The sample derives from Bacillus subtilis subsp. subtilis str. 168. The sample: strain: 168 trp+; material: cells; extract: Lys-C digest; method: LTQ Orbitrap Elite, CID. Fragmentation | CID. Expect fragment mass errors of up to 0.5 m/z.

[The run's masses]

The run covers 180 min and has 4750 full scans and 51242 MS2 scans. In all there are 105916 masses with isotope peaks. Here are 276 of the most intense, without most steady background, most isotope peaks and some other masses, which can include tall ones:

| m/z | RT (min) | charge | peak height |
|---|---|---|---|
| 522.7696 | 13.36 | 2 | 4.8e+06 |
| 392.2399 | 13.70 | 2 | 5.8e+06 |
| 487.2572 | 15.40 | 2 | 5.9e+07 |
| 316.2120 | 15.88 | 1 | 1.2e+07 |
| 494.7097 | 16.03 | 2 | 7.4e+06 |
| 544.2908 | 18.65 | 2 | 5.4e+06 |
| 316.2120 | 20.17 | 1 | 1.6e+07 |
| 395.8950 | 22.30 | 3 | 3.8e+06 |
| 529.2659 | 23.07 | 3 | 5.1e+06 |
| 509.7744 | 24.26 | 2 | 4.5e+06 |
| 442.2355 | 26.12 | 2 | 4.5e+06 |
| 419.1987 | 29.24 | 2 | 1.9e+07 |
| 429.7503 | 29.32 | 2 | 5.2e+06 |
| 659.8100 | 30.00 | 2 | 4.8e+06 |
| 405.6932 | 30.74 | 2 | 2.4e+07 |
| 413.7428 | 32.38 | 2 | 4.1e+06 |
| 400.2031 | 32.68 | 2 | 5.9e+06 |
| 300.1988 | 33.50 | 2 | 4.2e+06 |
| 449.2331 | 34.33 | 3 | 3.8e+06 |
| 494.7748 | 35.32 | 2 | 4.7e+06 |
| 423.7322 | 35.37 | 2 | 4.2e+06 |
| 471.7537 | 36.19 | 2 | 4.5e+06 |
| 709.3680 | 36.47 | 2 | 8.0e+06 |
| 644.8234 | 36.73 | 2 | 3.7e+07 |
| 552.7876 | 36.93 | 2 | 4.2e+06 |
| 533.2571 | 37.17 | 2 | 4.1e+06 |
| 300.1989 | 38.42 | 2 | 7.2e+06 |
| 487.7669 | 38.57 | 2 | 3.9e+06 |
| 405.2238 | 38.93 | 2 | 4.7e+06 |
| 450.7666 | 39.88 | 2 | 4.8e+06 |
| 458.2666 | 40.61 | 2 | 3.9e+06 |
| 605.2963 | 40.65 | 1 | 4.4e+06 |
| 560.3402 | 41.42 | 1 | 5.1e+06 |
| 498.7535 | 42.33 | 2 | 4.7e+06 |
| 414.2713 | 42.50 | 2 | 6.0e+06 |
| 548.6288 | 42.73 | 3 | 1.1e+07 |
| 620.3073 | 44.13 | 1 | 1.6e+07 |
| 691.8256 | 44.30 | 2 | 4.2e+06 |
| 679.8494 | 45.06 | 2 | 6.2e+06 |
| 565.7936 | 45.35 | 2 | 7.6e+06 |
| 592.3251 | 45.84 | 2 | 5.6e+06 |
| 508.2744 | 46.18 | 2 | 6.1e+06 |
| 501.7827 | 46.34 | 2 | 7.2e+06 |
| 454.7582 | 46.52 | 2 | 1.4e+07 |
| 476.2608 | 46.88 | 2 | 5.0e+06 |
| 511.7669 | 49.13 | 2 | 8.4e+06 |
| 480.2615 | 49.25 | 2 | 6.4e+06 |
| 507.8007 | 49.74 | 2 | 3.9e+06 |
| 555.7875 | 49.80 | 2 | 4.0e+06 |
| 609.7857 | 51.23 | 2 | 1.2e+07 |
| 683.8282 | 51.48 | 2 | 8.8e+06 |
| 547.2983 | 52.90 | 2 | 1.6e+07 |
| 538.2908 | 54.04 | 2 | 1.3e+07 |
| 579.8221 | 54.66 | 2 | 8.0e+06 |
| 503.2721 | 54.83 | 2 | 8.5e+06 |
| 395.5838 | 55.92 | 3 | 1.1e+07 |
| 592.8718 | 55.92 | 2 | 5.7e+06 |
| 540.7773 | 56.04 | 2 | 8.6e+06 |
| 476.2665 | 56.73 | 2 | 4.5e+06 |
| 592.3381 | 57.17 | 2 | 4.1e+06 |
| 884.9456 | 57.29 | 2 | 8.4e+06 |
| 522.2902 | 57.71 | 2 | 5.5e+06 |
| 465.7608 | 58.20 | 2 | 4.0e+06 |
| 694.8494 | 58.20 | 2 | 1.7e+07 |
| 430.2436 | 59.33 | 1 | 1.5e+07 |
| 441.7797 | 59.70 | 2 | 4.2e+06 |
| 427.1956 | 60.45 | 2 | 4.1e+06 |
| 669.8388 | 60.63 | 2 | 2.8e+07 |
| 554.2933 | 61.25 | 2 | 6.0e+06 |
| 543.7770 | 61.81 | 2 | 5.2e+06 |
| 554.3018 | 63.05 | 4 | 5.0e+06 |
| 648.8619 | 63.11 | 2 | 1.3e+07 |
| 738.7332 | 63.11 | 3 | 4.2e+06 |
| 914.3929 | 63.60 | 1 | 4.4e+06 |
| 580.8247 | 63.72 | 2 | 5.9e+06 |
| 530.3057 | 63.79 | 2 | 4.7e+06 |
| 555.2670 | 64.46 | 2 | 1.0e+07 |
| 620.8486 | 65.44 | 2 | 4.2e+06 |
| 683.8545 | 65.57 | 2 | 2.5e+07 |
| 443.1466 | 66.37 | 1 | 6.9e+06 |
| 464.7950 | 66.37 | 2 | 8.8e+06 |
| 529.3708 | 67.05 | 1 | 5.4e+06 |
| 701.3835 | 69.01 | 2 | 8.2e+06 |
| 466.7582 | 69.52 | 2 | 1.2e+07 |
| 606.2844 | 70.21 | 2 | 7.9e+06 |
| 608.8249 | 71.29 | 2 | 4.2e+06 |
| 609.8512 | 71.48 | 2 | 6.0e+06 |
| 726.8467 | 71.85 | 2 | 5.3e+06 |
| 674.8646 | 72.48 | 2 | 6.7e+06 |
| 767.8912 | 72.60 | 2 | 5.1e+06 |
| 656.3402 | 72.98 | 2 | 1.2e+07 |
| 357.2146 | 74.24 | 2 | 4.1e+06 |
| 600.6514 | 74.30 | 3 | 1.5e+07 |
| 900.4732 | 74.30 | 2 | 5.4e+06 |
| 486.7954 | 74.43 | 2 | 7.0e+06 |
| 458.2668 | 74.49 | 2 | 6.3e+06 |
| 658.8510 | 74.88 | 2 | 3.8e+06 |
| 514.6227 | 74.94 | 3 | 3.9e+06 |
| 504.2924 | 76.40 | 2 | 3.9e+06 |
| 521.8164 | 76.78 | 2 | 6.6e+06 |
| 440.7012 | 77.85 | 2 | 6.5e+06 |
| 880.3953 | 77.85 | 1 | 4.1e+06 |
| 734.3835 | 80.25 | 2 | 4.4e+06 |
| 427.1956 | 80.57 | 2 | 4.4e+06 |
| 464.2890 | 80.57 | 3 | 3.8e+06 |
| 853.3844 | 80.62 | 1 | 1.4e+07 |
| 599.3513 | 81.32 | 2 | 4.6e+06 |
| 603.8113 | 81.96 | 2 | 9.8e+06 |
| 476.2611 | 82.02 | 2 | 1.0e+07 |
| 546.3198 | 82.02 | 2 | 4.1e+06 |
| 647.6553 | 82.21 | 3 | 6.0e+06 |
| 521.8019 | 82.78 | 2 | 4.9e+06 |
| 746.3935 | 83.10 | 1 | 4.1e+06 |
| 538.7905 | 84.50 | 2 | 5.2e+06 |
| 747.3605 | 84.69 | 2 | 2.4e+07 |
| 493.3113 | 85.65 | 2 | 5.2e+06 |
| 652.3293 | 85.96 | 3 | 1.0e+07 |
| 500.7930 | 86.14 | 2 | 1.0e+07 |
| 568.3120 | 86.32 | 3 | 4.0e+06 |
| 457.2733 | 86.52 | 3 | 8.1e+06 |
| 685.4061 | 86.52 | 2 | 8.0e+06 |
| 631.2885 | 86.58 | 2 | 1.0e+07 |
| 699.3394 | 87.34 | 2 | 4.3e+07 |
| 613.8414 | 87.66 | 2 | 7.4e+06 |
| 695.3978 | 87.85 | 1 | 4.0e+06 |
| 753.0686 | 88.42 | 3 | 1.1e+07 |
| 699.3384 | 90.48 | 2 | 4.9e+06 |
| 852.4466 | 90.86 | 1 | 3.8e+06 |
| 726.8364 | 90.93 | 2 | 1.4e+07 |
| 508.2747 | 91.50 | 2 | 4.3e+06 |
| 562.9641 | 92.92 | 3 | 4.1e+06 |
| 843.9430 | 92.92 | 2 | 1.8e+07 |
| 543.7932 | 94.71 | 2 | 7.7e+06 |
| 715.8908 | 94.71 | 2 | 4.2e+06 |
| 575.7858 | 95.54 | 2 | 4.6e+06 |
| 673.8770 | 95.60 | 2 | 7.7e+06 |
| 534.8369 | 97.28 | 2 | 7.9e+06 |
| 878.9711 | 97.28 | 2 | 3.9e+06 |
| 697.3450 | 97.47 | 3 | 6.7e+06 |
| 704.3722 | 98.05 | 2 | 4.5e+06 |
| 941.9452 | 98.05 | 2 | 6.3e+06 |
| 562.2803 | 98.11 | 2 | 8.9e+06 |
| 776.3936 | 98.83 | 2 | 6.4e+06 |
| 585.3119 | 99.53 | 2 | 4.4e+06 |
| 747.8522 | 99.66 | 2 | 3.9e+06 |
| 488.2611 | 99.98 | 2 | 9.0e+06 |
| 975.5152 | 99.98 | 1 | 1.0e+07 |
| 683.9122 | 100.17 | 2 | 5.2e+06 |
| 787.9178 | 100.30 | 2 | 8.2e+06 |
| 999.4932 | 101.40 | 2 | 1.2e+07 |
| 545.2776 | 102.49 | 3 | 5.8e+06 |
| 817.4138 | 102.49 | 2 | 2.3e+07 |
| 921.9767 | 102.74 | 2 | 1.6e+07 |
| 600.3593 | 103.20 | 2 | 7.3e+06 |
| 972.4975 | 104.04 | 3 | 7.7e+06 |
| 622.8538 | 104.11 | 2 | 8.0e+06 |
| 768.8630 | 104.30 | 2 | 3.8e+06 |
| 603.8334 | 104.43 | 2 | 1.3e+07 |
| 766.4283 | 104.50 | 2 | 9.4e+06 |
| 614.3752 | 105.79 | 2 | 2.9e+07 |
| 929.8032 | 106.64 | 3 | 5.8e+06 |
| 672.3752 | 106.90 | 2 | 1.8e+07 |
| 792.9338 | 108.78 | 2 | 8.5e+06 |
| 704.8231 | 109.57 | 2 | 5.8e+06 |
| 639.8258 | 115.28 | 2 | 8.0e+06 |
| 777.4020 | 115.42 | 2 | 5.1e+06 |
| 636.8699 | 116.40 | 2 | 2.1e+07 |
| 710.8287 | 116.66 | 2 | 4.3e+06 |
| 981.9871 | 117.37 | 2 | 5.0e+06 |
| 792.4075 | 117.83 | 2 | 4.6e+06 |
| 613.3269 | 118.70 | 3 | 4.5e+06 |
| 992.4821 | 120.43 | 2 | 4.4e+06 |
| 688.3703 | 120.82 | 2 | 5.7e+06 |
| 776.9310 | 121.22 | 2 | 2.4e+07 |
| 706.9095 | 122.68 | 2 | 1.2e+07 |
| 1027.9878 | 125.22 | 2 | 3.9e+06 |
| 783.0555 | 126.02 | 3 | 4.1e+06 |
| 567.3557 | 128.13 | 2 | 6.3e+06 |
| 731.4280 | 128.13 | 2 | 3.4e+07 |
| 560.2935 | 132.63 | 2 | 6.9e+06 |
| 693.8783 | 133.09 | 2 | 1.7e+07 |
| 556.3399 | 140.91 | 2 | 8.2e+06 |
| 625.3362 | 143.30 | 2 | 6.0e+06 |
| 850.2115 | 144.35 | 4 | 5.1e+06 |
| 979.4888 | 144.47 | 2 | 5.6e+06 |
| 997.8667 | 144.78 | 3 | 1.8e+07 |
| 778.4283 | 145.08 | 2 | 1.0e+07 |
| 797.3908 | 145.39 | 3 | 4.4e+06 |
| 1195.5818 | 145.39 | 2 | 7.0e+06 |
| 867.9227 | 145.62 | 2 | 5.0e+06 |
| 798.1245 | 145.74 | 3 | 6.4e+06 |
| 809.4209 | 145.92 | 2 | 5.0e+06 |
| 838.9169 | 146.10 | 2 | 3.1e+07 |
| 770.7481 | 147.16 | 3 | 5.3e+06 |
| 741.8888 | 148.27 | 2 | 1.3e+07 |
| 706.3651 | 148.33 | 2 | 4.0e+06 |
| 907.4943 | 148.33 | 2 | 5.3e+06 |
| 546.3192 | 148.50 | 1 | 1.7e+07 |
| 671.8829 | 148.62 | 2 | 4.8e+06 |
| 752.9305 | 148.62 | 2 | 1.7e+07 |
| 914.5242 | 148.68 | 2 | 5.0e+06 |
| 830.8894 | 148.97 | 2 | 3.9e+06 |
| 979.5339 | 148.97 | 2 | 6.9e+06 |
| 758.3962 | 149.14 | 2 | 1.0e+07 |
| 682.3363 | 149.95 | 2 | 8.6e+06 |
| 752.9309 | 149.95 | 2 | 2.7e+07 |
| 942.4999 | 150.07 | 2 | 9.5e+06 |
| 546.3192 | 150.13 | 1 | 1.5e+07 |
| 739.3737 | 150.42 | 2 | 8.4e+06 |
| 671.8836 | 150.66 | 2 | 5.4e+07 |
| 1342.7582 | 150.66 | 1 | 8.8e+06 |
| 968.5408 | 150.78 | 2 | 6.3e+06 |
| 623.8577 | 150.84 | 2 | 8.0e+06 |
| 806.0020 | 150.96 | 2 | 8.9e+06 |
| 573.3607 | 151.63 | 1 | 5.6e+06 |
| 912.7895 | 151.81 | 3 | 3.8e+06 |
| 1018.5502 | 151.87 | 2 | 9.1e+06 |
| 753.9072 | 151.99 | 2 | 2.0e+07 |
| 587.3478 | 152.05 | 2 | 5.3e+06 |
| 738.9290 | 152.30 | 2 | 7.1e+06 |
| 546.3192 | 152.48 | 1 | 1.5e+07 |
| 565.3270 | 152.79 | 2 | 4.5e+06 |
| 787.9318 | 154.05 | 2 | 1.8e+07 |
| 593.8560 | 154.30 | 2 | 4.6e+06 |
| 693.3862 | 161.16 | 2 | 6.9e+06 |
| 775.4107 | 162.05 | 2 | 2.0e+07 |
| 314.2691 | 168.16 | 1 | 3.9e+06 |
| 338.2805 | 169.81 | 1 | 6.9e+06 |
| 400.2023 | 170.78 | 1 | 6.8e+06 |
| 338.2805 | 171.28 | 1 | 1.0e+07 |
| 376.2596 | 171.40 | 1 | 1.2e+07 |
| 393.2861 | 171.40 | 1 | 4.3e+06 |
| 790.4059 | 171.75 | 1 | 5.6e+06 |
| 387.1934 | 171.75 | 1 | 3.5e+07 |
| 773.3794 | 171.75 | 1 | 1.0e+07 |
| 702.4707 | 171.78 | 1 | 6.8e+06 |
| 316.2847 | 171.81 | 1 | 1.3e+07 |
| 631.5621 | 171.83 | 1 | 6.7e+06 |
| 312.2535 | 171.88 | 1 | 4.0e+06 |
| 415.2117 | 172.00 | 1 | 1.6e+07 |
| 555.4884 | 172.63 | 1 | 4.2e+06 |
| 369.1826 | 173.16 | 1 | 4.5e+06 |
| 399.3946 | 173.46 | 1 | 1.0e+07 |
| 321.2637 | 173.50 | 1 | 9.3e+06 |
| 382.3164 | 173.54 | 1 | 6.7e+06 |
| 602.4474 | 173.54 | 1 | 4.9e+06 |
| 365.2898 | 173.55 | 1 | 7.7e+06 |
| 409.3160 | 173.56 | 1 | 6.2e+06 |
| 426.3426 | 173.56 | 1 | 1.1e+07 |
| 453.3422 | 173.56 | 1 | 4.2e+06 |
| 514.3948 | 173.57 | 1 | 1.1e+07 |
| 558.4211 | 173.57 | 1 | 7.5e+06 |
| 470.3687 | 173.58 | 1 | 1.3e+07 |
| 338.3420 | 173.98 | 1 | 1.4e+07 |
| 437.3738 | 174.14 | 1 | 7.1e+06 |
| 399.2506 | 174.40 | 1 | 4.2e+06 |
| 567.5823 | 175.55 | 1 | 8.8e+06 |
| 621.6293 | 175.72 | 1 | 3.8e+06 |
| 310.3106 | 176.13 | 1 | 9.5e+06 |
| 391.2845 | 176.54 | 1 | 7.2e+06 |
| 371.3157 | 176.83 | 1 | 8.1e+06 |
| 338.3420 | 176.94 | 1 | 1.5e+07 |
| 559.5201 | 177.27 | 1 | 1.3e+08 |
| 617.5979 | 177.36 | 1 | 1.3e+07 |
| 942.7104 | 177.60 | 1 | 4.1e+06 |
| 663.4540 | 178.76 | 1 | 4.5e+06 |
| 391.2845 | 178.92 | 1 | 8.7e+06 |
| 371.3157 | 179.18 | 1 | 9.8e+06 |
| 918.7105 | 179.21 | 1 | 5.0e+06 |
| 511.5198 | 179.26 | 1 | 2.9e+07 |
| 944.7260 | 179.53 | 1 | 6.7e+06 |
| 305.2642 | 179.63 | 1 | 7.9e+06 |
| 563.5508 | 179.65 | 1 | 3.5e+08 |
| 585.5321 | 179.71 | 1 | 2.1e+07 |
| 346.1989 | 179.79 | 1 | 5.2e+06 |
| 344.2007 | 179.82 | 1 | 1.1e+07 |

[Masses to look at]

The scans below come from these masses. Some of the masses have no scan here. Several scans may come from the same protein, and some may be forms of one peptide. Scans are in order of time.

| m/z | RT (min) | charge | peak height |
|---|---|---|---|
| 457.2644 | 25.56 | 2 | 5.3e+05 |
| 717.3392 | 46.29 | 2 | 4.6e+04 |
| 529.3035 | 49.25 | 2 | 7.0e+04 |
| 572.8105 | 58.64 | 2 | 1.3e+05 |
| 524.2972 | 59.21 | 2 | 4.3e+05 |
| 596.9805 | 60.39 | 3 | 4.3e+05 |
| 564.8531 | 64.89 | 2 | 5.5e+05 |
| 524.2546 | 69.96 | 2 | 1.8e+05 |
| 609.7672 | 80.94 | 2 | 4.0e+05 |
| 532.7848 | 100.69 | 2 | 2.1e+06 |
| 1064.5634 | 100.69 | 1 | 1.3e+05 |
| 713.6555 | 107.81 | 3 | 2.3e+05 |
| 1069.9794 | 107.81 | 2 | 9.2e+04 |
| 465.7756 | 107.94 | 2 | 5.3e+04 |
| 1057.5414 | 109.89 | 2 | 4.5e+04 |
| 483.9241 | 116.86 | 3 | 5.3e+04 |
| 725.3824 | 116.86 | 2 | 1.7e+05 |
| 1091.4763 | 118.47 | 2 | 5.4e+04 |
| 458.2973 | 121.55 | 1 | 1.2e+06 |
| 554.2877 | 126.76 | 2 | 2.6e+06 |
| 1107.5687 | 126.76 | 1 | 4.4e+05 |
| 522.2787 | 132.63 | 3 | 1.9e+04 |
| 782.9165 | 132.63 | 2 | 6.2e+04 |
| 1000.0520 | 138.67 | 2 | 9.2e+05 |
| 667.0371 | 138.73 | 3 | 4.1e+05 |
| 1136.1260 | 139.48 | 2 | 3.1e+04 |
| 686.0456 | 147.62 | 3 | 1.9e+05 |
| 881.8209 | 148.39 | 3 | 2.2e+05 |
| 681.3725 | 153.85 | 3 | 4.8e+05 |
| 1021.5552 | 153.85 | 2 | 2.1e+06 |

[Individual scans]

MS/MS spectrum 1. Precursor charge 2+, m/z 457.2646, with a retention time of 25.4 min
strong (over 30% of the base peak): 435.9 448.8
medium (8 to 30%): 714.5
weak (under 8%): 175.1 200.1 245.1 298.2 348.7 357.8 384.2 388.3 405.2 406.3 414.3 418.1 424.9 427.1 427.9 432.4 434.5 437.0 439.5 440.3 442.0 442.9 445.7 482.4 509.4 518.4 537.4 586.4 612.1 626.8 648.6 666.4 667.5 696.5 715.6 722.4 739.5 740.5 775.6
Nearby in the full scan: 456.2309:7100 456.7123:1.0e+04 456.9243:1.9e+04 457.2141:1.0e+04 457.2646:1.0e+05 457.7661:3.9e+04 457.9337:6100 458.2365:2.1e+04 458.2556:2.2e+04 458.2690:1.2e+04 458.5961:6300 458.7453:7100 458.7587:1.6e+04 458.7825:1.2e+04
Peak labels: y1 (175.1), y6 (714.5), y6++ (357.8), b1 (200.1), b6 (739.5), y6-H2O (696.5), y6 iso1 (715.6), b6 iso1 (740.5)
Proposed peptides:
1) (+43.01)-RPVITER, strong
Protein: Large ribosomal subunit protein uL23 (rplW, P42924)

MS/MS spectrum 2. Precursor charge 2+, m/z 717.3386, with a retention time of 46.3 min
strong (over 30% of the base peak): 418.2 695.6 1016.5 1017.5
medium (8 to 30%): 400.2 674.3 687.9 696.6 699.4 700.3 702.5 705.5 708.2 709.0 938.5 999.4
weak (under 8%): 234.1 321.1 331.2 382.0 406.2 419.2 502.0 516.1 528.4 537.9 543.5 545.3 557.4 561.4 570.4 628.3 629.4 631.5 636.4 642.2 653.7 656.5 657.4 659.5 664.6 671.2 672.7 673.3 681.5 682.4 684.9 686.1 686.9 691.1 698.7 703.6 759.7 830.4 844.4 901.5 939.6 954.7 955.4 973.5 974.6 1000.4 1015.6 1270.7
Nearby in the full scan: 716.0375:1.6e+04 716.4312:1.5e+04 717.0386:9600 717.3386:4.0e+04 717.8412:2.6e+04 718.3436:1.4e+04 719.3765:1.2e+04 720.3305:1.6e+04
Peak labels: y2 (234.1), y3 (321.1), y4 (418.2), y12++ (631.5), b5 (628.3), b7 (830.4), b8 (901.5), b9 (1016.5), y4-H2O (400.2), y7-H2O (657.4), b9-NH3 (999.4), parent-H2O++ (708.2), y4 iso1 (419.2), b9-NH3 iso1 (1000.4), b9 iso1 (1017.5)
Proposed peptides:
1) (+43.01)-EVAERMAADPSSK, strong
Protein: Ribosomal RNA small subunit methyltransferase A (rsmA, P37468)

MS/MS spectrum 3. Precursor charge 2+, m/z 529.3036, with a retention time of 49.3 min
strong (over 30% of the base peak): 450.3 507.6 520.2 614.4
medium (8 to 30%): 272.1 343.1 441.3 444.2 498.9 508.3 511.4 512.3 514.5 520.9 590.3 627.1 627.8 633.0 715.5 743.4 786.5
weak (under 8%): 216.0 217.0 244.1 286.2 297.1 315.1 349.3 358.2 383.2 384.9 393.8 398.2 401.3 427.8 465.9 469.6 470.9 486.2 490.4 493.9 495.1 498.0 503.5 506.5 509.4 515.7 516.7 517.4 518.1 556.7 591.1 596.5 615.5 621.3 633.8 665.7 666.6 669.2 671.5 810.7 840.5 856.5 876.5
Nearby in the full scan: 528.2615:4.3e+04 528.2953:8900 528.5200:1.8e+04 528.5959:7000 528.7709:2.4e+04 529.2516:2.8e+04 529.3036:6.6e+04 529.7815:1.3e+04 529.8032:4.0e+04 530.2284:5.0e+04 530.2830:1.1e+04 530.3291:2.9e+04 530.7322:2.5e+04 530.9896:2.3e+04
Peak labels: y4 (517.4), y5 (614.4), y6 (715.5), y7 (786.5), y8++ (450.3), b2 (272.1), b3 (343.1), b4 (444.2), y5-H2O (596.5), y8-H2O++ (441.3), a2 (244.1), a3 (315.1), parent-H2O++ (520.2), y5 iso1 (615.5)
Proposed peptides:
1) (+43.01)-DIATPIRTK, strong
Protein: Ribosomal RNA small subunit methyltransferase A (rsmA, P37468)

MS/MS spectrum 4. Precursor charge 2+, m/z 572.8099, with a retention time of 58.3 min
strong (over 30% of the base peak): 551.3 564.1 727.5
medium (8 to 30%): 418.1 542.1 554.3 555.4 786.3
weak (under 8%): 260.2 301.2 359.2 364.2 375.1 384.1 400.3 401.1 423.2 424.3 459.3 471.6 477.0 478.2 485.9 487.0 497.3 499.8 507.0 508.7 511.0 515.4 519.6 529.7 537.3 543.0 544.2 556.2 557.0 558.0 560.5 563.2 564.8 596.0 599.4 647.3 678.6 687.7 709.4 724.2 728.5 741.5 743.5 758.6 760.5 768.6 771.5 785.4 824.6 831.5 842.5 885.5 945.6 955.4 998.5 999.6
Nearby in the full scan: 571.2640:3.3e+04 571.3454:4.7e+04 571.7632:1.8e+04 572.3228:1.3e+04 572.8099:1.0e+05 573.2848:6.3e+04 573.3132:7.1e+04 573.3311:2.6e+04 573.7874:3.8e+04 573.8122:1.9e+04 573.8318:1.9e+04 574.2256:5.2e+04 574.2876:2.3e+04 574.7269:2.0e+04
Peak labels: y2 (260.2), y3 (359.2), y6 (727.5), y6++ (364.2), y7 (842.5), b3 (418.1), b6 (786.3), b7 (885.5), b8 (998.5), y6-H2O (709.4), b3-NH3 (401.1), parent-H2O++ (564.1), y6 iso1 (728.5), b8 iso1 (999.6)
Proposed peptides:
1) (+43.01)-MKDPRDVLK, moderate
Protein: Large ribosomal subunit protein uL23 (rplW, P42924), if the peptide is right

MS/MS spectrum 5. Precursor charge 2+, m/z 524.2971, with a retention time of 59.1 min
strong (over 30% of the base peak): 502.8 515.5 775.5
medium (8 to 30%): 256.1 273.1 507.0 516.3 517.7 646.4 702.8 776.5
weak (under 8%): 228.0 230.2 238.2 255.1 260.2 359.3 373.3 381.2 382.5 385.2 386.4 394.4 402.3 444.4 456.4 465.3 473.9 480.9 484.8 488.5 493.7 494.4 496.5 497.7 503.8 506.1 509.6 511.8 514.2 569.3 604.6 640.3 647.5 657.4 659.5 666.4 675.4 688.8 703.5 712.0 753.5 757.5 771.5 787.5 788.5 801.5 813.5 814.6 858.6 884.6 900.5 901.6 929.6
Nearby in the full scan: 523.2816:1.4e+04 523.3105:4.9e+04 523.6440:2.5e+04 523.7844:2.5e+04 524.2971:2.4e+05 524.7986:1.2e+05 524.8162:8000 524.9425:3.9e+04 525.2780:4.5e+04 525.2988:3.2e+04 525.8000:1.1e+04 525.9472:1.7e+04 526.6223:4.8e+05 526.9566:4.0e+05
Peak labels: y2 (260.2), y3 (373.3), y4 (444.4), y6 (646.4), y7 (775.5), b2 (273.1), b3 (402.3), b6 (675.4), b8 (901.6), y7-H2O (757.5), y8-NH3 (929.6), b2-H2O (255.1), b2-NH3 (256.1), b3-NH3 (385.2), b4-NH3 (516.3), parent-H2O++ (515.5), b3-NH3 iso1 (386.4), y6 iso1 (647.5), y7 iso1 (776.5)
Proposed peptides:
1) TK(+43.01)EMAAILK, strong
2) (+43.01)-TKEMAAILK, very weak
Protein: Large ribosomal subunit protein uL4 (rplD, P42921)

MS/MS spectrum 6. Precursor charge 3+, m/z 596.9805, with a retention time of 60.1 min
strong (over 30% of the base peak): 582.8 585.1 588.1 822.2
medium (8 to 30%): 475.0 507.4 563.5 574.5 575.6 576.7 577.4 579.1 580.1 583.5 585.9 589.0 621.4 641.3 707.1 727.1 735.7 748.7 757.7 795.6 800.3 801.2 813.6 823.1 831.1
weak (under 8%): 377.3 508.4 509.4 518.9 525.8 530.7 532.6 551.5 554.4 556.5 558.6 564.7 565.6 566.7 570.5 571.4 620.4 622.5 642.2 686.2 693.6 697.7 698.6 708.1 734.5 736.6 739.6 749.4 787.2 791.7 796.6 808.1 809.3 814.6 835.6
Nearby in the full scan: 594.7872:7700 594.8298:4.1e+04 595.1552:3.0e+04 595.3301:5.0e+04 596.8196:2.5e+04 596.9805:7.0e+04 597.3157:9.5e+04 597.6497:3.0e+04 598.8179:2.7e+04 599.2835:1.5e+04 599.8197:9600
Peak labels: y3 (377.3), y5 (621.4), y14++ (795.6), b4 (509.4), b10++ (585.1), b12++ (707.1), b13++ (757.7), b14++ (822.2), y5 iso1 (622.5)
Proposed peptides:
1) (+43.01)-RPVITERSADLMTEK, moderate
Protein: Large ribosomal subunit protein uL23 (rplW, P42924), if the peptide is right

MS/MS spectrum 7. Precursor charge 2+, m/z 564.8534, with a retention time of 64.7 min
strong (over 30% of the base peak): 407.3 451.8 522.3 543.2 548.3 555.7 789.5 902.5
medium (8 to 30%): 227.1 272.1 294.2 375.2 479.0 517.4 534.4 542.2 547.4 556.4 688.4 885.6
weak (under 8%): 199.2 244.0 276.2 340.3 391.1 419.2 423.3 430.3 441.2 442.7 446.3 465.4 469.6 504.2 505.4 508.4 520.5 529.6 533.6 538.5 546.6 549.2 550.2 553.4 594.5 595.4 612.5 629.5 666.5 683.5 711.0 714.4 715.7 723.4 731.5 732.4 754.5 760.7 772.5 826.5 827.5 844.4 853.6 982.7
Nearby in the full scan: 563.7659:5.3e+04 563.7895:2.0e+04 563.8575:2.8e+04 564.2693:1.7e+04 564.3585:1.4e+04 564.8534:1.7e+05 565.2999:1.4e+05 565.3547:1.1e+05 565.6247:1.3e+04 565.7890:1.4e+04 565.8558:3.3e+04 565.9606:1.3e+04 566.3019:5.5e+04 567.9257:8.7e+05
Peak labels: y2 (276.2), y3 (375.2), y4 (446.3), y5 (517.4), y6 (688.4), y7 (789.5), y8 (902.5), y8++ (451.8), b2 (227.1), b3 (340.3), b5 (612.5), b6 (683.5), b7 (754.5), b8 (853.6), b9 (982.7), y7-NH3 (772.5), y8-NH3 (885.6), b4-H2O (423.3), b5-H2O (594.5), b6-NH3 (666.5), a2 (199.2), parent-H2O++ (555.7)
Proposed peptides:
1) LLITK(+43.01)AAVEK, strong
Protein: Large ribosomal subunit protein uL4 (rplD, P42921)

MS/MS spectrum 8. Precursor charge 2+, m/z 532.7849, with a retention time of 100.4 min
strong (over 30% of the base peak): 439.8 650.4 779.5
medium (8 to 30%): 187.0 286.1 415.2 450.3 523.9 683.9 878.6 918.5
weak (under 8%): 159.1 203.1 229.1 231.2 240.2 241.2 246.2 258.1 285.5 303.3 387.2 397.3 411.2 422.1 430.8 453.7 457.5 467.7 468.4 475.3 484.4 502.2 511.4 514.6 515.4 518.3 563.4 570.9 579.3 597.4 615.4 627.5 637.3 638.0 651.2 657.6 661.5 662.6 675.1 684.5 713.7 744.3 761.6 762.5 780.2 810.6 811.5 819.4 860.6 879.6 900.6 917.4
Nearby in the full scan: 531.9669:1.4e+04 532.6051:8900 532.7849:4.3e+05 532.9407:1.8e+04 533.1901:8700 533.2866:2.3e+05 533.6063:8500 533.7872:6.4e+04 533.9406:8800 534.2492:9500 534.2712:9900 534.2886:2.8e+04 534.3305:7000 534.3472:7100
Peak labels: y3 (303.3), y4 (450.3), y5 (563.4), y6 (650.4), y7 (779.5), y8 (878.6), y8++ (439.8), y9++ (475.3), b2 (187.0), b3 (286.1), b4 (415.2), b5 (502.2), b6 (615.4), b9 (918.5), y7-H2O (761.6), y8-H2O++ (430.8), b6-H2O (597.4), b7-H2O (744.3), b9-H2O (900.6), a2 (159.1), a3 (258.1), parent-H2O++ (523.9), y6 iso1 (651.2), y8 iso1 (879.6)
Proposed peptides:
1) DAVESIFGVK, very strong
Protein: Large ribosomal subunit protein uL23 (rplW, P42924)

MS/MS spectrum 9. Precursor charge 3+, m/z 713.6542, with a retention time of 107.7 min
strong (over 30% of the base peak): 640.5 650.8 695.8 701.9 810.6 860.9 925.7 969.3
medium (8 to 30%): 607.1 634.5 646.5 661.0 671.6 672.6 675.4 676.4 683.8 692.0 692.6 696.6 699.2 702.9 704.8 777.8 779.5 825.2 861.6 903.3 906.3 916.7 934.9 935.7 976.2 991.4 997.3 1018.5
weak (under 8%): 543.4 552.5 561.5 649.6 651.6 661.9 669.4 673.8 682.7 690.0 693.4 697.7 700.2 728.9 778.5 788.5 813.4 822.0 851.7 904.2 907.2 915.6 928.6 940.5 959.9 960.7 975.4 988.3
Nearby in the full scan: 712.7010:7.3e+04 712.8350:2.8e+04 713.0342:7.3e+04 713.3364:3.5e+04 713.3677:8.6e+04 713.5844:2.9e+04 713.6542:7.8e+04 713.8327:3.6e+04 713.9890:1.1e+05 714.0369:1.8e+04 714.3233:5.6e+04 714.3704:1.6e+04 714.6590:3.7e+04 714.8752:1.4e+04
Peak labels: y5 (675.4), y6 (788.5), y7 (903.3), y8 (1018.5), y12++ (728.9), y13++ (810.6), y14++ (860.9), y15++ (925.7), y16++ (969.3), y16+++ (646.5), b16++ (940.5), y7 iso1 (904.2)
Proposed peptides:
1) DSSETYLHSTDDLNDWIK, very strong
Protein: Uncharacterized protein YxzC (yxzC, O32286)

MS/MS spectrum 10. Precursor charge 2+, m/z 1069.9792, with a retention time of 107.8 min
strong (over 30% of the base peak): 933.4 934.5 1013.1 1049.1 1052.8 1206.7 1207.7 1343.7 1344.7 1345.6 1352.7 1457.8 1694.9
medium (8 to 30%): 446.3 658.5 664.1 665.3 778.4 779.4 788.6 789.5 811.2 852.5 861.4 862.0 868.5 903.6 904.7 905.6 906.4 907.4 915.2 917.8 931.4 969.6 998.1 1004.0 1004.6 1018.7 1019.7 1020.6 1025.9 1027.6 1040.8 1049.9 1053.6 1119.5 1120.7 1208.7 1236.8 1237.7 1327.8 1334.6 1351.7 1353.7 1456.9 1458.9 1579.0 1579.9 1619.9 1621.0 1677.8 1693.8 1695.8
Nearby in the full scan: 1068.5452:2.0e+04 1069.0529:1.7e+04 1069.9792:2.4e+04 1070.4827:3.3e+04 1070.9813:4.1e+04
Same neutral mass as scan 9, in a different charge state and at about the same time. Recurring here: scan 9's y6, y7 and y8.
Peak labels: y3 (446.3), y6 (788.6), y7 (903.6), y8 (1018.7), y9 (1119.5), y10 (1206.7), y11 (1343.7), y12 (1456.9), y13 (1619.9), b8 (933.4), b9 (1020.6), b11 (1236.8), b12 (1351.7), b15 (1693.8), y5-NH3 (658.5), b7-H2O (778.4)
Proposed peptides:
1) DSSETYLHSTDDLNDWIK, very strong
Protein: Uncharacterized protein YxzC (yxzC, O32286)

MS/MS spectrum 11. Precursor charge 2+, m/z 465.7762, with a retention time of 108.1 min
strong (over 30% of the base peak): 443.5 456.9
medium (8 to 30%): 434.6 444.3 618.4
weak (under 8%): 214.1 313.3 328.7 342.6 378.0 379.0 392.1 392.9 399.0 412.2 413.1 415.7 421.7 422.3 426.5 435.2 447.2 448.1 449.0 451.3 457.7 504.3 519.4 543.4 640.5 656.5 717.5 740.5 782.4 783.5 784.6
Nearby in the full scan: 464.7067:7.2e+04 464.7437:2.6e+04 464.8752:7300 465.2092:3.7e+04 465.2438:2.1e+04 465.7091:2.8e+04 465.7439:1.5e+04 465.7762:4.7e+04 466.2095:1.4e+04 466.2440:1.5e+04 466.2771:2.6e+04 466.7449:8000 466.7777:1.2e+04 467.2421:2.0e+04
Peak labels: y4 (519.4), y5 (618.4), y6 (717.5), b2 (214.1), b4 (412.2), b5 (543.4), b6 (656.5), b7 (784.6), parent-H2O++ (456.9)
Proposed peptides:
1) (+43.01)-GIVVMLQK, strong
Protein: Ribosomal RNA small subunit methyltransferase A (rsmA, P37468)

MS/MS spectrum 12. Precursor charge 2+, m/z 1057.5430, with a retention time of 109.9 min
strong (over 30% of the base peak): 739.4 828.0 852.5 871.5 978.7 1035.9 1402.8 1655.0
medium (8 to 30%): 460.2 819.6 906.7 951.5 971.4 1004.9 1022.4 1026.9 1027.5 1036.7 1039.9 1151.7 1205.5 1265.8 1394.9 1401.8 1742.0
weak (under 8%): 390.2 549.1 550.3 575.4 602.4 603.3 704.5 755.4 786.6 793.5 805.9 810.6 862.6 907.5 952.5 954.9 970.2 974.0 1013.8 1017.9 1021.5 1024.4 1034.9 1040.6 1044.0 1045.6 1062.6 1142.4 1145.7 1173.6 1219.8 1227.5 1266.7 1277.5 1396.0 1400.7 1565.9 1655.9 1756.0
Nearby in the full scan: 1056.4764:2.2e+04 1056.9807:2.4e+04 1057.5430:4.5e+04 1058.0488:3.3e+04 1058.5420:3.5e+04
Peak labels: y5 (602.4), y6 (739.4), y7 (852.5), y8 (951.5), y10 (1151.7), y11 (1265.8), y12 (1394.9), y14 (1655.0), y14++ (828.0), y15 (1742.0), y15++ (871.5), y17++ (978.7), b4 (460.2), b9 (1062.6), b15 (1756.0), y15-H2O++ (862.6), b9-NH3 (1045.6), y8 iso1 (952.5), y11 iso1 (1266.7), y12 iso1 (1396.0), y14 iso1 (1655.9)
Proposed peptides:
1) (+43.01)-DTLSPYENVTVIHQDVLK, moderate
Protein: Ribosomal RNA small subunit methyltransferase A (rsmA, P37468), if the peptide is right

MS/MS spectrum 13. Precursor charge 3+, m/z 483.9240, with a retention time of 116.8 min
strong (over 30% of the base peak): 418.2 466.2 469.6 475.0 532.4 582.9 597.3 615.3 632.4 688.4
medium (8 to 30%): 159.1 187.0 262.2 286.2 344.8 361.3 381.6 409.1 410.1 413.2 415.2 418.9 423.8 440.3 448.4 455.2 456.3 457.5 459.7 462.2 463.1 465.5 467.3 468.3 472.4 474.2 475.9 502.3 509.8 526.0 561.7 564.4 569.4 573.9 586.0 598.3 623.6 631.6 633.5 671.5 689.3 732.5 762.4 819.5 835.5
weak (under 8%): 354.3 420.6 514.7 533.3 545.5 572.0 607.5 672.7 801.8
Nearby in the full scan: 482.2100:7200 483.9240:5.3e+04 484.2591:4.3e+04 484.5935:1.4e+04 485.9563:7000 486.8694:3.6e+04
Relative to scan 8, the neutral mass is about 385.19 Da heavier. Recurring here: that scan's b3, b4, b5 and b6. Shifted by that mass, divided by the ion's charge: scan 8's y3 to 688.4 (y6 here), y4 to 835.5 (y7 here), y8++ to 632.4 (y11++ here).
Peak labels: y2 (262.2), y3 (361.3), y4 (532.4), y6 (688.4), y6++ (344.8), y7 (835.5), y7++ (418.2), y8++ (475.0), y10++ (582.9), y11++ (632.4), b3 (286.2), b4 (415.2), b5 (502.3), b6 (615.3), b7 (762.4), b8 (819.5), b9++ (459.7), b10++ (545.5), y6-NH3 (671.5), b11-H2O++ (586.0), y4 iso1 (533.3), y6 iso1 (689.3)
Proposed peptides:
1) DAVESIFGVK(+43.01)VDK, strong
Protein: Large ribosomal subunit protein uL23 (rplW, P42924)

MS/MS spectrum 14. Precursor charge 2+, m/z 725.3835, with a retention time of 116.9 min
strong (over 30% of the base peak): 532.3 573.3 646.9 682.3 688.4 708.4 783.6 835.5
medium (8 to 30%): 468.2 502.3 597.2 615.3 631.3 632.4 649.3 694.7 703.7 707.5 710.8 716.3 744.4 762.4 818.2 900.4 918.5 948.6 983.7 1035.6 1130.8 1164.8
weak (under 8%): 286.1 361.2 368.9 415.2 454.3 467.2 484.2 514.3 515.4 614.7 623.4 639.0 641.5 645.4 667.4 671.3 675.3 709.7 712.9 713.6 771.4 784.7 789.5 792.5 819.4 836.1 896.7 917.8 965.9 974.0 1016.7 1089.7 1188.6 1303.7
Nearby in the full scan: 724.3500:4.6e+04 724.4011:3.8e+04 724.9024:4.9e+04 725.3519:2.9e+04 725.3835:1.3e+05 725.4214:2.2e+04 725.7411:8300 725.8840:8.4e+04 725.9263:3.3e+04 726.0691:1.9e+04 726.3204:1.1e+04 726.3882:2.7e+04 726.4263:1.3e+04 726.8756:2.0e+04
The same neutral mass as scan 13, in a different charge state and at about the same time. Recurring here: scan 13's b6, b7, b8, y3, y4, y6, y7 and y11++.
Peak labels: y3 (361.2), y4 (532.3), y5 (631.3), y6 (688.4), y7 (835.5), y8 (948.6), y9 (1035.6), y10 (1164.8), y11++ (632.4), b3 (286.1), b4 (415.2), b5 (502.3), b6 (615.3), b7 (762.4), b8 (819.4), b9 (918.5), b11 (1188.6), b12 (1303.7), y4-H2O (514.3), y4-NH3 (515.4), y6-NH3 (671.3), b5-H2O (484.2), b6-H2O (597.2), b7-H2O (744.4), b9-H2O (900.4), parent-H2O++ (716.3)
Proposed peptides:
1) DAVESIFGVK(+43.01)VDK, strong
Protein: Large ribosomal subunit protein uL23 (rplW, P42924)

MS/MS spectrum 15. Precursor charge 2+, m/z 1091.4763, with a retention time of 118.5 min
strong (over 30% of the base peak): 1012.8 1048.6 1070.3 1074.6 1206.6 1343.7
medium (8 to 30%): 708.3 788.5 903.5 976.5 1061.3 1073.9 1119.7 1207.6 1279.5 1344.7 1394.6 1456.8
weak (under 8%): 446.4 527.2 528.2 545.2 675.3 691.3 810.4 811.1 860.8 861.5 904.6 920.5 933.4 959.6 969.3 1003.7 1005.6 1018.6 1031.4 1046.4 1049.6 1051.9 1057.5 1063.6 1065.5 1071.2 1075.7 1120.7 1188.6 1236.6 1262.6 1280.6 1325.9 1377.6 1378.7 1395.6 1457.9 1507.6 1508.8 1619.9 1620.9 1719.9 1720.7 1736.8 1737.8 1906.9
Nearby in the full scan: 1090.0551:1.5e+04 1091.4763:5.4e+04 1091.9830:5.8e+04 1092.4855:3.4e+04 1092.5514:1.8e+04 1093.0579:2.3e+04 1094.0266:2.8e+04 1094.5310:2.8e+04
Against scan 10, the neutral mass is about 42.99 Da heavier. Recurring here: scan 10's y6, y7, y8, y9, y10, y11, y12 and y13. Shifted by that mass: that scan's b8 to 976.5, b9 to 1063.6, b11 to 1279.5, b12 to 1394.6, b15 to 1736.8.
Peak labels: y3 (446.4), y5 (675.3), y6 (788.5), y7 (903.5), y8 (1018.6), y9 (1119.7), y10 (1206.6), y11 (1343.7), y12 (1456.8), y13 (1619.9), y13++ (810.4), y17++ (1012.8), b8 (976.5), b9 (1063.6), b11 (1279.5), b12 (1394.6), b13 (1507.6), b15 (1736.8), y10-H2O (1188.6), b5-H2O (545.2), b6-H2O (708.3), b9-NH3 (1046.4), b12-NH3 (1377.6), y7 iso1 (904.6), y9 iso1 (1120.7), y10 iso1 (1207.6), b11 iso1 (1280.6), y11 iso1 (1344.7), b12-NH3 iso1 (1378.7), b12 iso1 (1395.6), y12 iso1 (1457.9), b13 iso1 (1508.8), y13 iso1 (1620.9), b15 iso1 (1737.8)
Proposed peptides:
1) (+43.01)-DSSETYLHSTDDLNDWIK, moderate
Protein: Uncharacterized protein YxzC (yxzC, O32286), if the peptide is right

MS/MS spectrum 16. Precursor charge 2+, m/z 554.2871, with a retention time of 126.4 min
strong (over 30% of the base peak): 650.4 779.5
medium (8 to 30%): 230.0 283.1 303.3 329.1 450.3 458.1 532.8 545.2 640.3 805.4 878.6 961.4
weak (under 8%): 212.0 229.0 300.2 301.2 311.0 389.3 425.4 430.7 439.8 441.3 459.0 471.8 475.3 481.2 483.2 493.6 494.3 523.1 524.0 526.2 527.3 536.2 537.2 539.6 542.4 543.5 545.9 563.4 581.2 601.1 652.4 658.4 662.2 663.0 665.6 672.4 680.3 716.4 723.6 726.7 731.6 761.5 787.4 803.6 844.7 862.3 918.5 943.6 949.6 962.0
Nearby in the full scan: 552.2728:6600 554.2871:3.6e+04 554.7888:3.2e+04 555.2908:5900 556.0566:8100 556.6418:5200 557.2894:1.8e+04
Against scan 8, the neutral mass is about 43.00 Da heavier. Shared peaks include scan 8's y3, y4, y5, y6, y7, y8, y8++ and y9++. Moved by the same mass: scan 8's b2 to 230.0, b3 to 329.1, b4 to 458.1, b6 to 658.4, b9 to 961.4.
Peak labels: y3 (303.3), y4 (450.3), y5 (563.4), y6 (650.4), y7 (779.5), y8 (878.6), y8++ (439.8), y9 (949.6), y9++ (475.3), b2 (230.0), b3 (329.1), b4 (458.1), b6 (658.4), b7 (805.4), b9 (961.4), y7-H2O (761.5), b3-H2O (311.0), b5-H2O (527.3), b6-H2O (640.3), a3 (301.2), b4 iso1 (459.0)
Proposed peptides:
1) (+43.01)-DAVESIFGVK, strong
Protein: Large ribosomal subunit protein uL23 (rplW, P42924)

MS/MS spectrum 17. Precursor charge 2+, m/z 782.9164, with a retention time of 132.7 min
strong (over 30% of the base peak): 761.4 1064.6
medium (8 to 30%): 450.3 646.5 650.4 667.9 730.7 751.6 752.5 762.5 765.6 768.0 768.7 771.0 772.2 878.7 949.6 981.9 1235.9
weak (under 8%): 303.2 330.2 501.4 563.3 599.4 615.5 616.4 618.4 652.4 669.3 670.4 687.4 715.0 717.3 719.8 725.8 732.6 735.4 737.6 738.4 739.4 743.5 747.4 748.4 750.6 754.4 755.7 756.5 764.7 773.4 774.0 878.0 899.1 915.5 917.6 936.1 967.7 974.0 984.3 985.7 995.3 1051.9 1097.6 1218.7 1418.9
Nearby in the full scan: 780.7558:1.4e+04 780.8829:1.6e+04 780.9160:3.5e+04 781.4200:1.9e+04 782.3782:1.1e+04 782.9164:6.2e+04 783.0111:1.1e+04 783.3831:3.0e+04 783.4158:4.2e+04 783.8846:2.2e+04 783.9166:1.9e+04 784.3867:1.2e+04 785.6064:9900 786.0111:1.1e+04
Relative to scan 16, the neutral mass is about 457.26 Da heavier. The peaks in common include that scan's y3, y4, y5, y6, y8 and y9. Moved by the same mass: scan 16's b2 to 687.4 (b6 here), b4 to 915.5 (b8 here), b9 to 1418.9 (b13 here).
Peak labels: y3 (303.2), y4 (450.3), y5 (563.3), y6 (650.4), y8 (878.7), y9 (949.6), y10 (1064.6), y11 (1235.9), y11++ (618.4), y12++ (667.9), y13++ (732.6), b3 (330.2), b4 (501.4), b6 (687.4), b8 (915.5), b13 (1418.9), y7-H2O (761.4), y11-NH3 (1218.7), b5-NH3 (599.4), b6-H2O (669.3), b6-NH3 (670.4), b10-H2O (1097.6), parent-H2O++ (774.0)
Proposed peptides:
1) TEVK(+43.01)DAVESIFGVK, strong
Protein: Large ribosomal subunit protein uL23 (rplW, P42924)

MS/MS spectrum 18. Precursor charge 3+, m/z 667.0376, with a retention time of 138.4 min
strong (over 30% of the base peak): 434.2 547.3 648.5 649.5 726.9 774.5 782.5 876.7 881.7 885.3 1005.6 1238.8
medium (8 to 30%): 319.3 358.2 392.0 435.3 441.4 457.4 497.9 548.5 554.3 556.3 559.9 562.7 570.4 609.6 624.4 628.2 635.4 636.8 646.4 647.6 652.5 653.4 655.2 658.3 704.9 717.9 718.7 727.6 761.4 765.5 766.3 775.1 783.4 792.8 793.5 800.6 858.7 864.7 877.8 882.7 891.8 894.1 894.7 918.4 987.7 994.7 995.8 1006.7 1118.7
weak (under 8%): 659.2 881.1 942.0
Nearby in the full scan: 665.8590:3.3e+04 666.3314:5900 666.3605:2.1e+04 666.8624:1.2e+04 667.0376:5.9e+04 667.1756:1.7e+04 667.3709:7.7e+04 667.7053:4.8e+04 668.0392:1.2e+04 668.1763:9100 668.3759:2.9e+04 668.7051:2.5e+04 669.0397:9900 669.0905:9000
Peak labels: y3 (319.3), y4 (434.2), y5 (547.3), y6 (648.5), y7 (761.4), y8 (876.7), y9 (1005.6), y10 (1118.7), y10++ (559.9), y11++ (609.6), y16++ (894.1), b5 (556.3), b7 (782.5), b8 (881.7), b9 (994.7), b9++ (497.9), b10++ (562.7), b11 (1238.8), b13++ (726.9), b16++ (891.8), y8-H2O (858.7), b6-NH3 (652.5), b7-NH3 (765.5), b8-NH3 (864.7), b14-H2O++ (774.5), y4 iso1 (435.3), y5 iso1 (548.5), y6 iso1 (649.5), b7 iso1 (783.4), y8 iso1 (877.8), b8 iso1 (882.7), b9 iso1 (995.8), y9 iso1 (1006.7)
Proposed peptides:
1) VIDNNIIVLEDLTLDTAK, very strong
Protein: Large ribosomal subunit protein uL4 (rplD, P42921)

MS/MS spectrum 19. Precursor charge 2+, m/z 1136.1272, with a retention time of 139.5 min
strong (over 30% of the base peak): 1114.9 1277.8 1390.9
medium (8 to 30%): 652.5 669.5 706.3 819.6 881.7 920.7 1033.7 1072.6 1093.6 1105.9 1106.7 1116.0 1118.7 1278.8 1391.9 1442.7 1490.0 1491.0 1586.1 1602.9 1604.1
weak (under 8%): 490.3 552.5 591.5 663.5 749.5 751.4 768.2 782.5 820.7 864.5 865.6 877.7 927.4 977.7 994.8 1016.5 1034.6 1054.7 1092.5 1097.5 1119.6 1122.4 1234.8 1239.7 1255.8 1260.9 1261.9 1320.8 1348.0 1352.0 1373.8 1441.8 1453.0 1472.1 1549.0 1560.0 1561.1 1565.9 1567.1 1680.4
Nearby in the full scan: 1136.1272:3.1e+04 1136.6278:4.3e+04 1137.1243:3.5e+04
Against scan 18, the neutral mass is about 272.15 Da heavier. Shared peaks include scan 18's b7, b8 and b9. Moved by the same mass: scan 18's y3 to 591.5 (y5 here), y4 to 706.3 (y6 here), y5 to 819.6 (y7 here), y6 to 920.7 (y8 here), y7 to 1033.7 (y9 here).
Peak labels: y4 (490.3), y5 (591.5), y6 (706.3), y7 (819.6), y8 (920.7), y9 (1033.7), y11 (1277.8), y12 (1390.9), y13 (1490.0), y14 (1602.9), b6 (669.5), b7 (782.5), b8 (881.7), b9 (994.8), b13 (1453.0), b14 (1565.9), y12-NH3 (1373.8), b6-NH3 (652.5), b8-NH3 (864.5), b9-NH3 (977.7), b14-NH3 (1549.0), y7 iso1 (820.7), y9 iso1 (1034.6), y11 iso1 (1278.8), y12 iso1 (1391.9), y13 iso1 (1491.0), y14 iso1 (1604.1)
Proposed peptides:
1) VIDNNIIVLEDLTLDTAK(+43.01)TK, strong
Protein: Large ribosomal subunit protein uL4 (rplD, P42921)

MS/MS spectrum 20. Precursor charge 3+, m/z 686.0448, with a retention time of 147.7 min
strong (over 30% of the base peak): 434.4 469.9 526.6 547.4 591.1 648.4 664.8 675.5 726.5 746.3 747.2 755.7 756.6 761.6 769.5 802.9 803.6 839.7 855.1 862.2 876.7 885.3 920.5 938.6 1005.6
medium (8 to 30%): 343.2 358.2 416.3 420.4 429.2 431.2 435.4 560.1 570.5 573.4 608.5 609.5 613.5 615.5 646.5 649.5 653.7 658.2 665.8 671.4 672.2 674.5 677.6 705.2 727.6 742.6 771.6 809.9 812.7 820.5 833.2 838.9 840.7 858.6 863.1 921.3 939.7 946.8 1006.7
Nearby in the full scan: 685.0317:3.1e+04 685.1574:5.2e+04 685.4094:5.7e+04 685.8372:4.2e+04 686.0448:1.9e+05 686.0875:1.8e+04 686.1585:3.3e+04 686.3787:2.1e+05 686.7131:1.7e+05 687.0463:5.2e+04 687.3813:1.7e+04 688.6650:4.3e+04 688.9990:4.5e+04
Compared with scan 18, the neutral mass is about 57.02 Da heavier. The peaks in common include that scan's y4, y5, y7, y8, y9, y10++ and y11++. Moved by the same mass, divided by the ion's charge: scan 18's b5 to 613.5, b7 to 839.7, b8 to 938.6, b9++ to 526.6, b10++ to 591.1.
Peak labels: y4 (434.4), y5 (547.4), y7 (761.6), y8 (876.7), y9 (1005.6), y10++ (560.1), y11++ (609.5), b5 (613.5), b6 (726.5), b7 (839.7), b8 (938.6), b9++ (526.6), b10++ (591.1), b12++ (705.2), b13++ (755.7), y8-H2O (858.6), b17-H2O++ (946.8), y6 or b11++ (648.4), y4 iso1 (435.4), b6 iso1 (727.6), b7 iso1 (840.7), b8 iso1 (939.7), y9 iso1 (1006.7)
Proposed peptides:
1) (+57.02)-VIDNNIIVLEDLTLDTAK, moderate
Protein: Large ribosomal subunit protein uL4 (rplD, P42921), if the peptide is right

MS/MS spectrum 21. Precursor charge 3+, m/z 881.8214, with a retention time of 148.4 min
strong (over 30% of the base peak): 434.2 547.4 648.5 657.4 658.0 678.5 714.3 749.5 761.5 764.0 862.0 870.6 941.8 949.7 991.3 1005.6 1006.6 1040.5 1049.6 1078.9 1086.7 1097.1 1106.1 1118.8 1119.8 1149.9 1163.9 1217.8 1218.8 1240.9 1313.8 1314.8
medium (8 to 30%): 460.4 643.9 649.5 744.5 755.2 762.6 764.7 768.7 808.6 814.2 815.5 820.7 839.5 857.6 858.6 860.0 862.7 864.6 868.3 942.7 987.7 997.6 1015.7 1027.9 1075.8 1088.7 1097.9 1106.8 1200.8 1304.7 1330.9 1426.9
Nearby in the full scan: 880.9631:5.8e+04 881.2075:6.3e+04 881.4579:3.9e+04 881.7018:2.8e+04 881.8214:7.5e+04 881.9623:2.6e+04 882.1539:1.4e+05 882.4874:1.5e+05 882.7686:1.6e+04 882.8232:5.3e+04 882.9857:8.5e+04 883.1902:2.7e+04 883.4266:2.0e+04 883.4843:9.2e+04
Peak labels: y4 (434.2), y5 (547.4), y6 (648.5), y7 (761.5), y9 (1005.6), y10 (1118.8), y11 (1217.8), y12 (1330.9), b7 (744.5), b8 (857.6), b10 (1086.7), b11 (1200.8), b12 (1313.8), b12++ (657.4), b13 (1426.9), b13++ (714.3), b20++ (1106.1), y6 iso1 (649.5), y9 iso1 (1006.6), y10 iso1 (1119.8), y11 iso1 (1218.8), b12 iso1 (1314.8)
Proposed peptides:
1) SVLSSK(+43.01)VIDNNIIVLEDLTLDTAK, weak
2) (+43.01)-SVLSSKVIDNNIIVLEDLTLDTAK, weak
Protein: Large ribosomal subunit protein uL4 (rplD, P42921)

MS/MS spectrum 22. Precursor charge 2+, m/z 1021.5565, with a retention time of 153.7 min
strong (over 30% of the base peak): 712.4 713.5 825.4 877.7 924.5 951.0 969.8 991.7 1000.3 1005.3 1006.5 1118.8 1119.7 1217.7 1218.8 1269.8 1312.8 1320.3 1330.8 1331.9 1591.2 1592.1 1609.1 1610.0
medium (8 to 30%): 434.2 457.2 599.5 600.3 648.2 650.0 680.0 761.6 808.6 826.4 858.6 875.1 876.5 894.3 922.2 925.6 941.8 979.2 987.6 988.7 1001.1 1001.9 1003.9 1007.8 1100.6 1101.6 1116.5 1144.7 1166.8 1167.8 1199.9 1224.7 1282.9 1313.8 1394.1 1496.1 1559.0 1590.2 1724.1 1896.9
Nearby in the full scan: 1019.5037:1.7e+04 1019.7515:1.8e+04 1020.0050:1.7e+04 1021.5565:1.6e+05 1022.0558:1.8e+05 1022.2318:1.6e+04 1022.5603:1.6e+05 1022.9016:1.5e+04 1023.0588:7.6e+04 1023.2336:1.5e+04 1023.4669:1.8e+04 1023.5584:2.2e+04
Compared with scan 18, the neutral mass is about 43.01 Da heavier. Shared peaks include scan 18's y4, y6, y7, y8, y9, y10 and y16++. Moved by the same mass: that scan's b5 to 599.5, b7 to 825.4, b8 to 924.5.
Peak labels: y4 (434.2), y6 (648.2), y7 (761.6), y8 (876.5), y9 (1005.3), y10 (1118.8), y11 (1217.7), y12 (1330.8), y16++ (894.3), y17++ (951.0), b5 (599.5), b6 (712.4), b7 (825.4), b8 (924.5), b10 (1166.8), b14 (1609.1), b15 (1724.1), y8-H2O (858.6), y9-H2O (987.6), y10-H2O (1100.6), y10-NH3 (1101.6), y17-H2O++ (941.8), b7-NH3 (808.6), a4 (457.2), b6 iso1 (713.5), b7 iso1 (826.4), b8 iso1 (925.6), y9 iso1 (1006.5), y10 iso1 (1119.7), b10 iso1 (1167.8), y11 iso1 (1218.8), y12 iso1 (1331.9)
Proposed peptides:
1) (+43.01)-VIDNNIIVLEDLTLDTAK, strong
Protein: Large ribosomal subunit protein uL4 (rplD, P42921)

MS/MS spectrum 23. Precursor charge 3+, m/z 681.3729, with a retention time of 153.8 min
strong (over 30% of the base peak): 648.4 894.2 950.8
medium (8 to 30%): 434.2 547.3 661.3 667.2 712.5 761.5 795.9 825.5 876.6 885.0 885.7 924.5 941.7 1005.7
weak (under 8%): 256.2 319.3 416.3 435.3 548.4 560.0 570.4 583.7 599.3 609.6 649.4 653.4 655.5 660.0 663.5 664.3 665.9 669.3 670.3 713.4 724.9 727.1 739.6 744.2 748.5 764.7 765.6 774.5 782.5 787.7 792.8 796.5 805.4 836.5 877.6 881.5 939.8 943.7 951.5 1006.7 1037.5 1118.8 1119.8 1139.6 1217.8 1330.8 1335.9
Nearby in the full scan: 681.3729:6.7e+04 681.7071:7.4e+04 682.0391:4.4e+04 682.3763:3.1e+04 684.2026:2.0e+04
The same neutral mass as scan 22, in a different charge state and at about the same time. Recurring here: that scan's y6, y7, y8, y9, y11, y12, y16++ and y17++.
Peak labels: y3 (319.3), y4 (434.2), y5 (547.3), y6 (648.4), y7 (761.5), y8 (876.6), y9 (1005.7), y10++ (560.0), y11 (1217.8), y11++ (609.6), y12 (1330.8), y12++ (665.9), y15++ (836.5), y16++ (894.2), y17++ (950.8), b2 (256.2), b5 (599.3), b6 (712.5), b7 (825.5), b8 (924.5), b13++ (748.5), y4-H2O (416.3), y16-H2O++ (885.0), y17-H2O++ (941.7), b14-H2O++ (795.9), y4 iso1 (435.3), y5 iso1 (548.4), y6 iso1 (649.4), y8 iso1 (877.6), y9 iso1 (1006.7)
Proposed peptides:
1) (+43.01)-VIDNNIIVLEDLTLDTAK, moderate
Protein: Large ribosomal subunit protein uL4 (rplD, P42921), if the peptide is right

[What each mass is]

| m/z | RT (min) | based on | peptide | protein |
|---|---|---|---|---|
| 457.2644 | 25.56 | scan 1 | (+43.01)-RPVITER | rplW |
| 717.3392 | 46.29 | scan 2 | (+43.01)-EVAERMAADPSSK | rsmA |
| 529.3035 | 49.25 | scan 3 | (+43.01)-DIATPIRTK | rsmA |
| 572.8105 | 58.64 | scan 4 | (+43.01)-MKDPRDVLK (uncertain) | rplW, if the peptide is right |
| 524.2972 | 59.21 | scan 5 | TK(+43.01)EMAAILK (site uncertain) | rplD |
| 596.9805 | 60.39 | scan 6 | (+43.01)-RPVITERSADLMTEK (uncertain) | rplW, if the peptide is right |
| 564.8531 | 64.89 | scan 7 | LLITK(+43.01)AAVEK | rplD |
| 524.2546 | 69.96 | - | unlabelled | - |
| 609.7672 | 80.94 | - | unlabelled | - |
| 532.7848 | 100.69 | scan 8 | DAVESIFGVK | rplW |
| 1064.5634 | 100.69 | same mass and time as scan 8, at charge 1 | DAVESIFGVK | rplW |
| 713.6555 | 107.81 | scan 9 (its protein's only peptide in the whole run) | DSSETYLHSTDDLNDWIK | yxzC (rests on one peptide) |
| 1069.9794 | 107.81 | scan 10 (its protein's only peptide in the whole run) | DSSETYLHSTDDLNDWIK | yxzC (rests on one peptide) |
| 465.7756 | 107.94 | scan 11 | (+43.01)-GIVVMLQK | rsmA |
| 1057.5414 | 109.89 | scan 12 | (+43.01)-DTLSPYENVTVIHQDVLK (uncertain) | rsmA, if the peptide is right |
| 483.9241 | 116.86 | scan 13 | DAVESIFGVK(+43.01)VDK | rplW |
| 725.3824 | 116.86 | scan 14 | DAVESIFGVK(+43.01)VDK | rplW |
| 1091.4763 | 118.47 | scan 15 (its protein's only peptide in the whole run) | (+43.01)-DSSETYLHSTDDLNDWIK (uncertain) | yxzC, if the peptide is right (rests on one peptide) |
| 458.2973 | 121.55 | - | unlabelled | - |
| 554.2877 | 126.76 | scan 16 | (+43.01)-DAVESIFGVK | rplW |
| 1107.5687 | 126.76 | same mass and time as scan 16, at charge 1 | (+43.01)-DAVESIFGVK | rplW |
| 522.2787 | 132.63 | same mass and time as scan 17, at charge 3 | TEVK(+43.01)DAVESIFGVK | rplW |
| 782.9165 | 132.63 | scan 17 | TEVK(+43.01)DAVESIFGVK | rplW |
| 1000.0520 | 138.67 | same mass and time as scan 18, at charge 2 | VIDNNIIVLEDLTLDTAK | rplD |
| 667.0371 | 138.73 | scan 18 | VIDNNIIVLEDLTLDTAK | rplD |
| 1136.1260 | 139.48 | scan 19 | VIDNNIIVLEDLTLDTAK(+43.01)TK | rplD |
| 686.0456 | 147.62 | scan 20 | (+57.02)-VIDNNIIVLEDLTLDTAK (uncertain) | rplD, if the peptide is right |
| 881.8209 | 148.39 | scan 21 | SVLSSK(+43.01)VIDNNIIVLEDLTLDTAK (site uncertain) | rplD |
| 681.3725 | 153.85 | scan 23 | (+43.01)-VIDNNIIVLEDLTLDTAK (uncertain) | rplD, if the peptide is right |
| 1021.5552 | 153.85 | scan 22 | (+43.01)-VIDNNIIVLEDLTLDTAK | rplD |

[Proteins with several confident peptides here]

- Scans 1, 8, 13, 14, 16 and 17: 4 peptides of Large ribosomal subunit protein uL23 (rplW, P42924). These scans cover residues 10-16 and 37-53 of its 95 residues. Scans 4 and 6 may belong here too.
- Scans 2, 3 and 11: 3 peptides of Ribosomal RNA small subunit methyltransferase A (rsmA, P37468). These scans cover residues 4-12 and 149-169 of its 292 residues. Scan 12 may belong here too.
- Scans 5, 7, 18, 19, 21 and 22: 5 peptides of Large ribosomal subunit protein uL4 (rplD, P42921). These scans cover residues 112-144 and 192-201 of its 207 residues. Scans 20 and 23 may belong here too.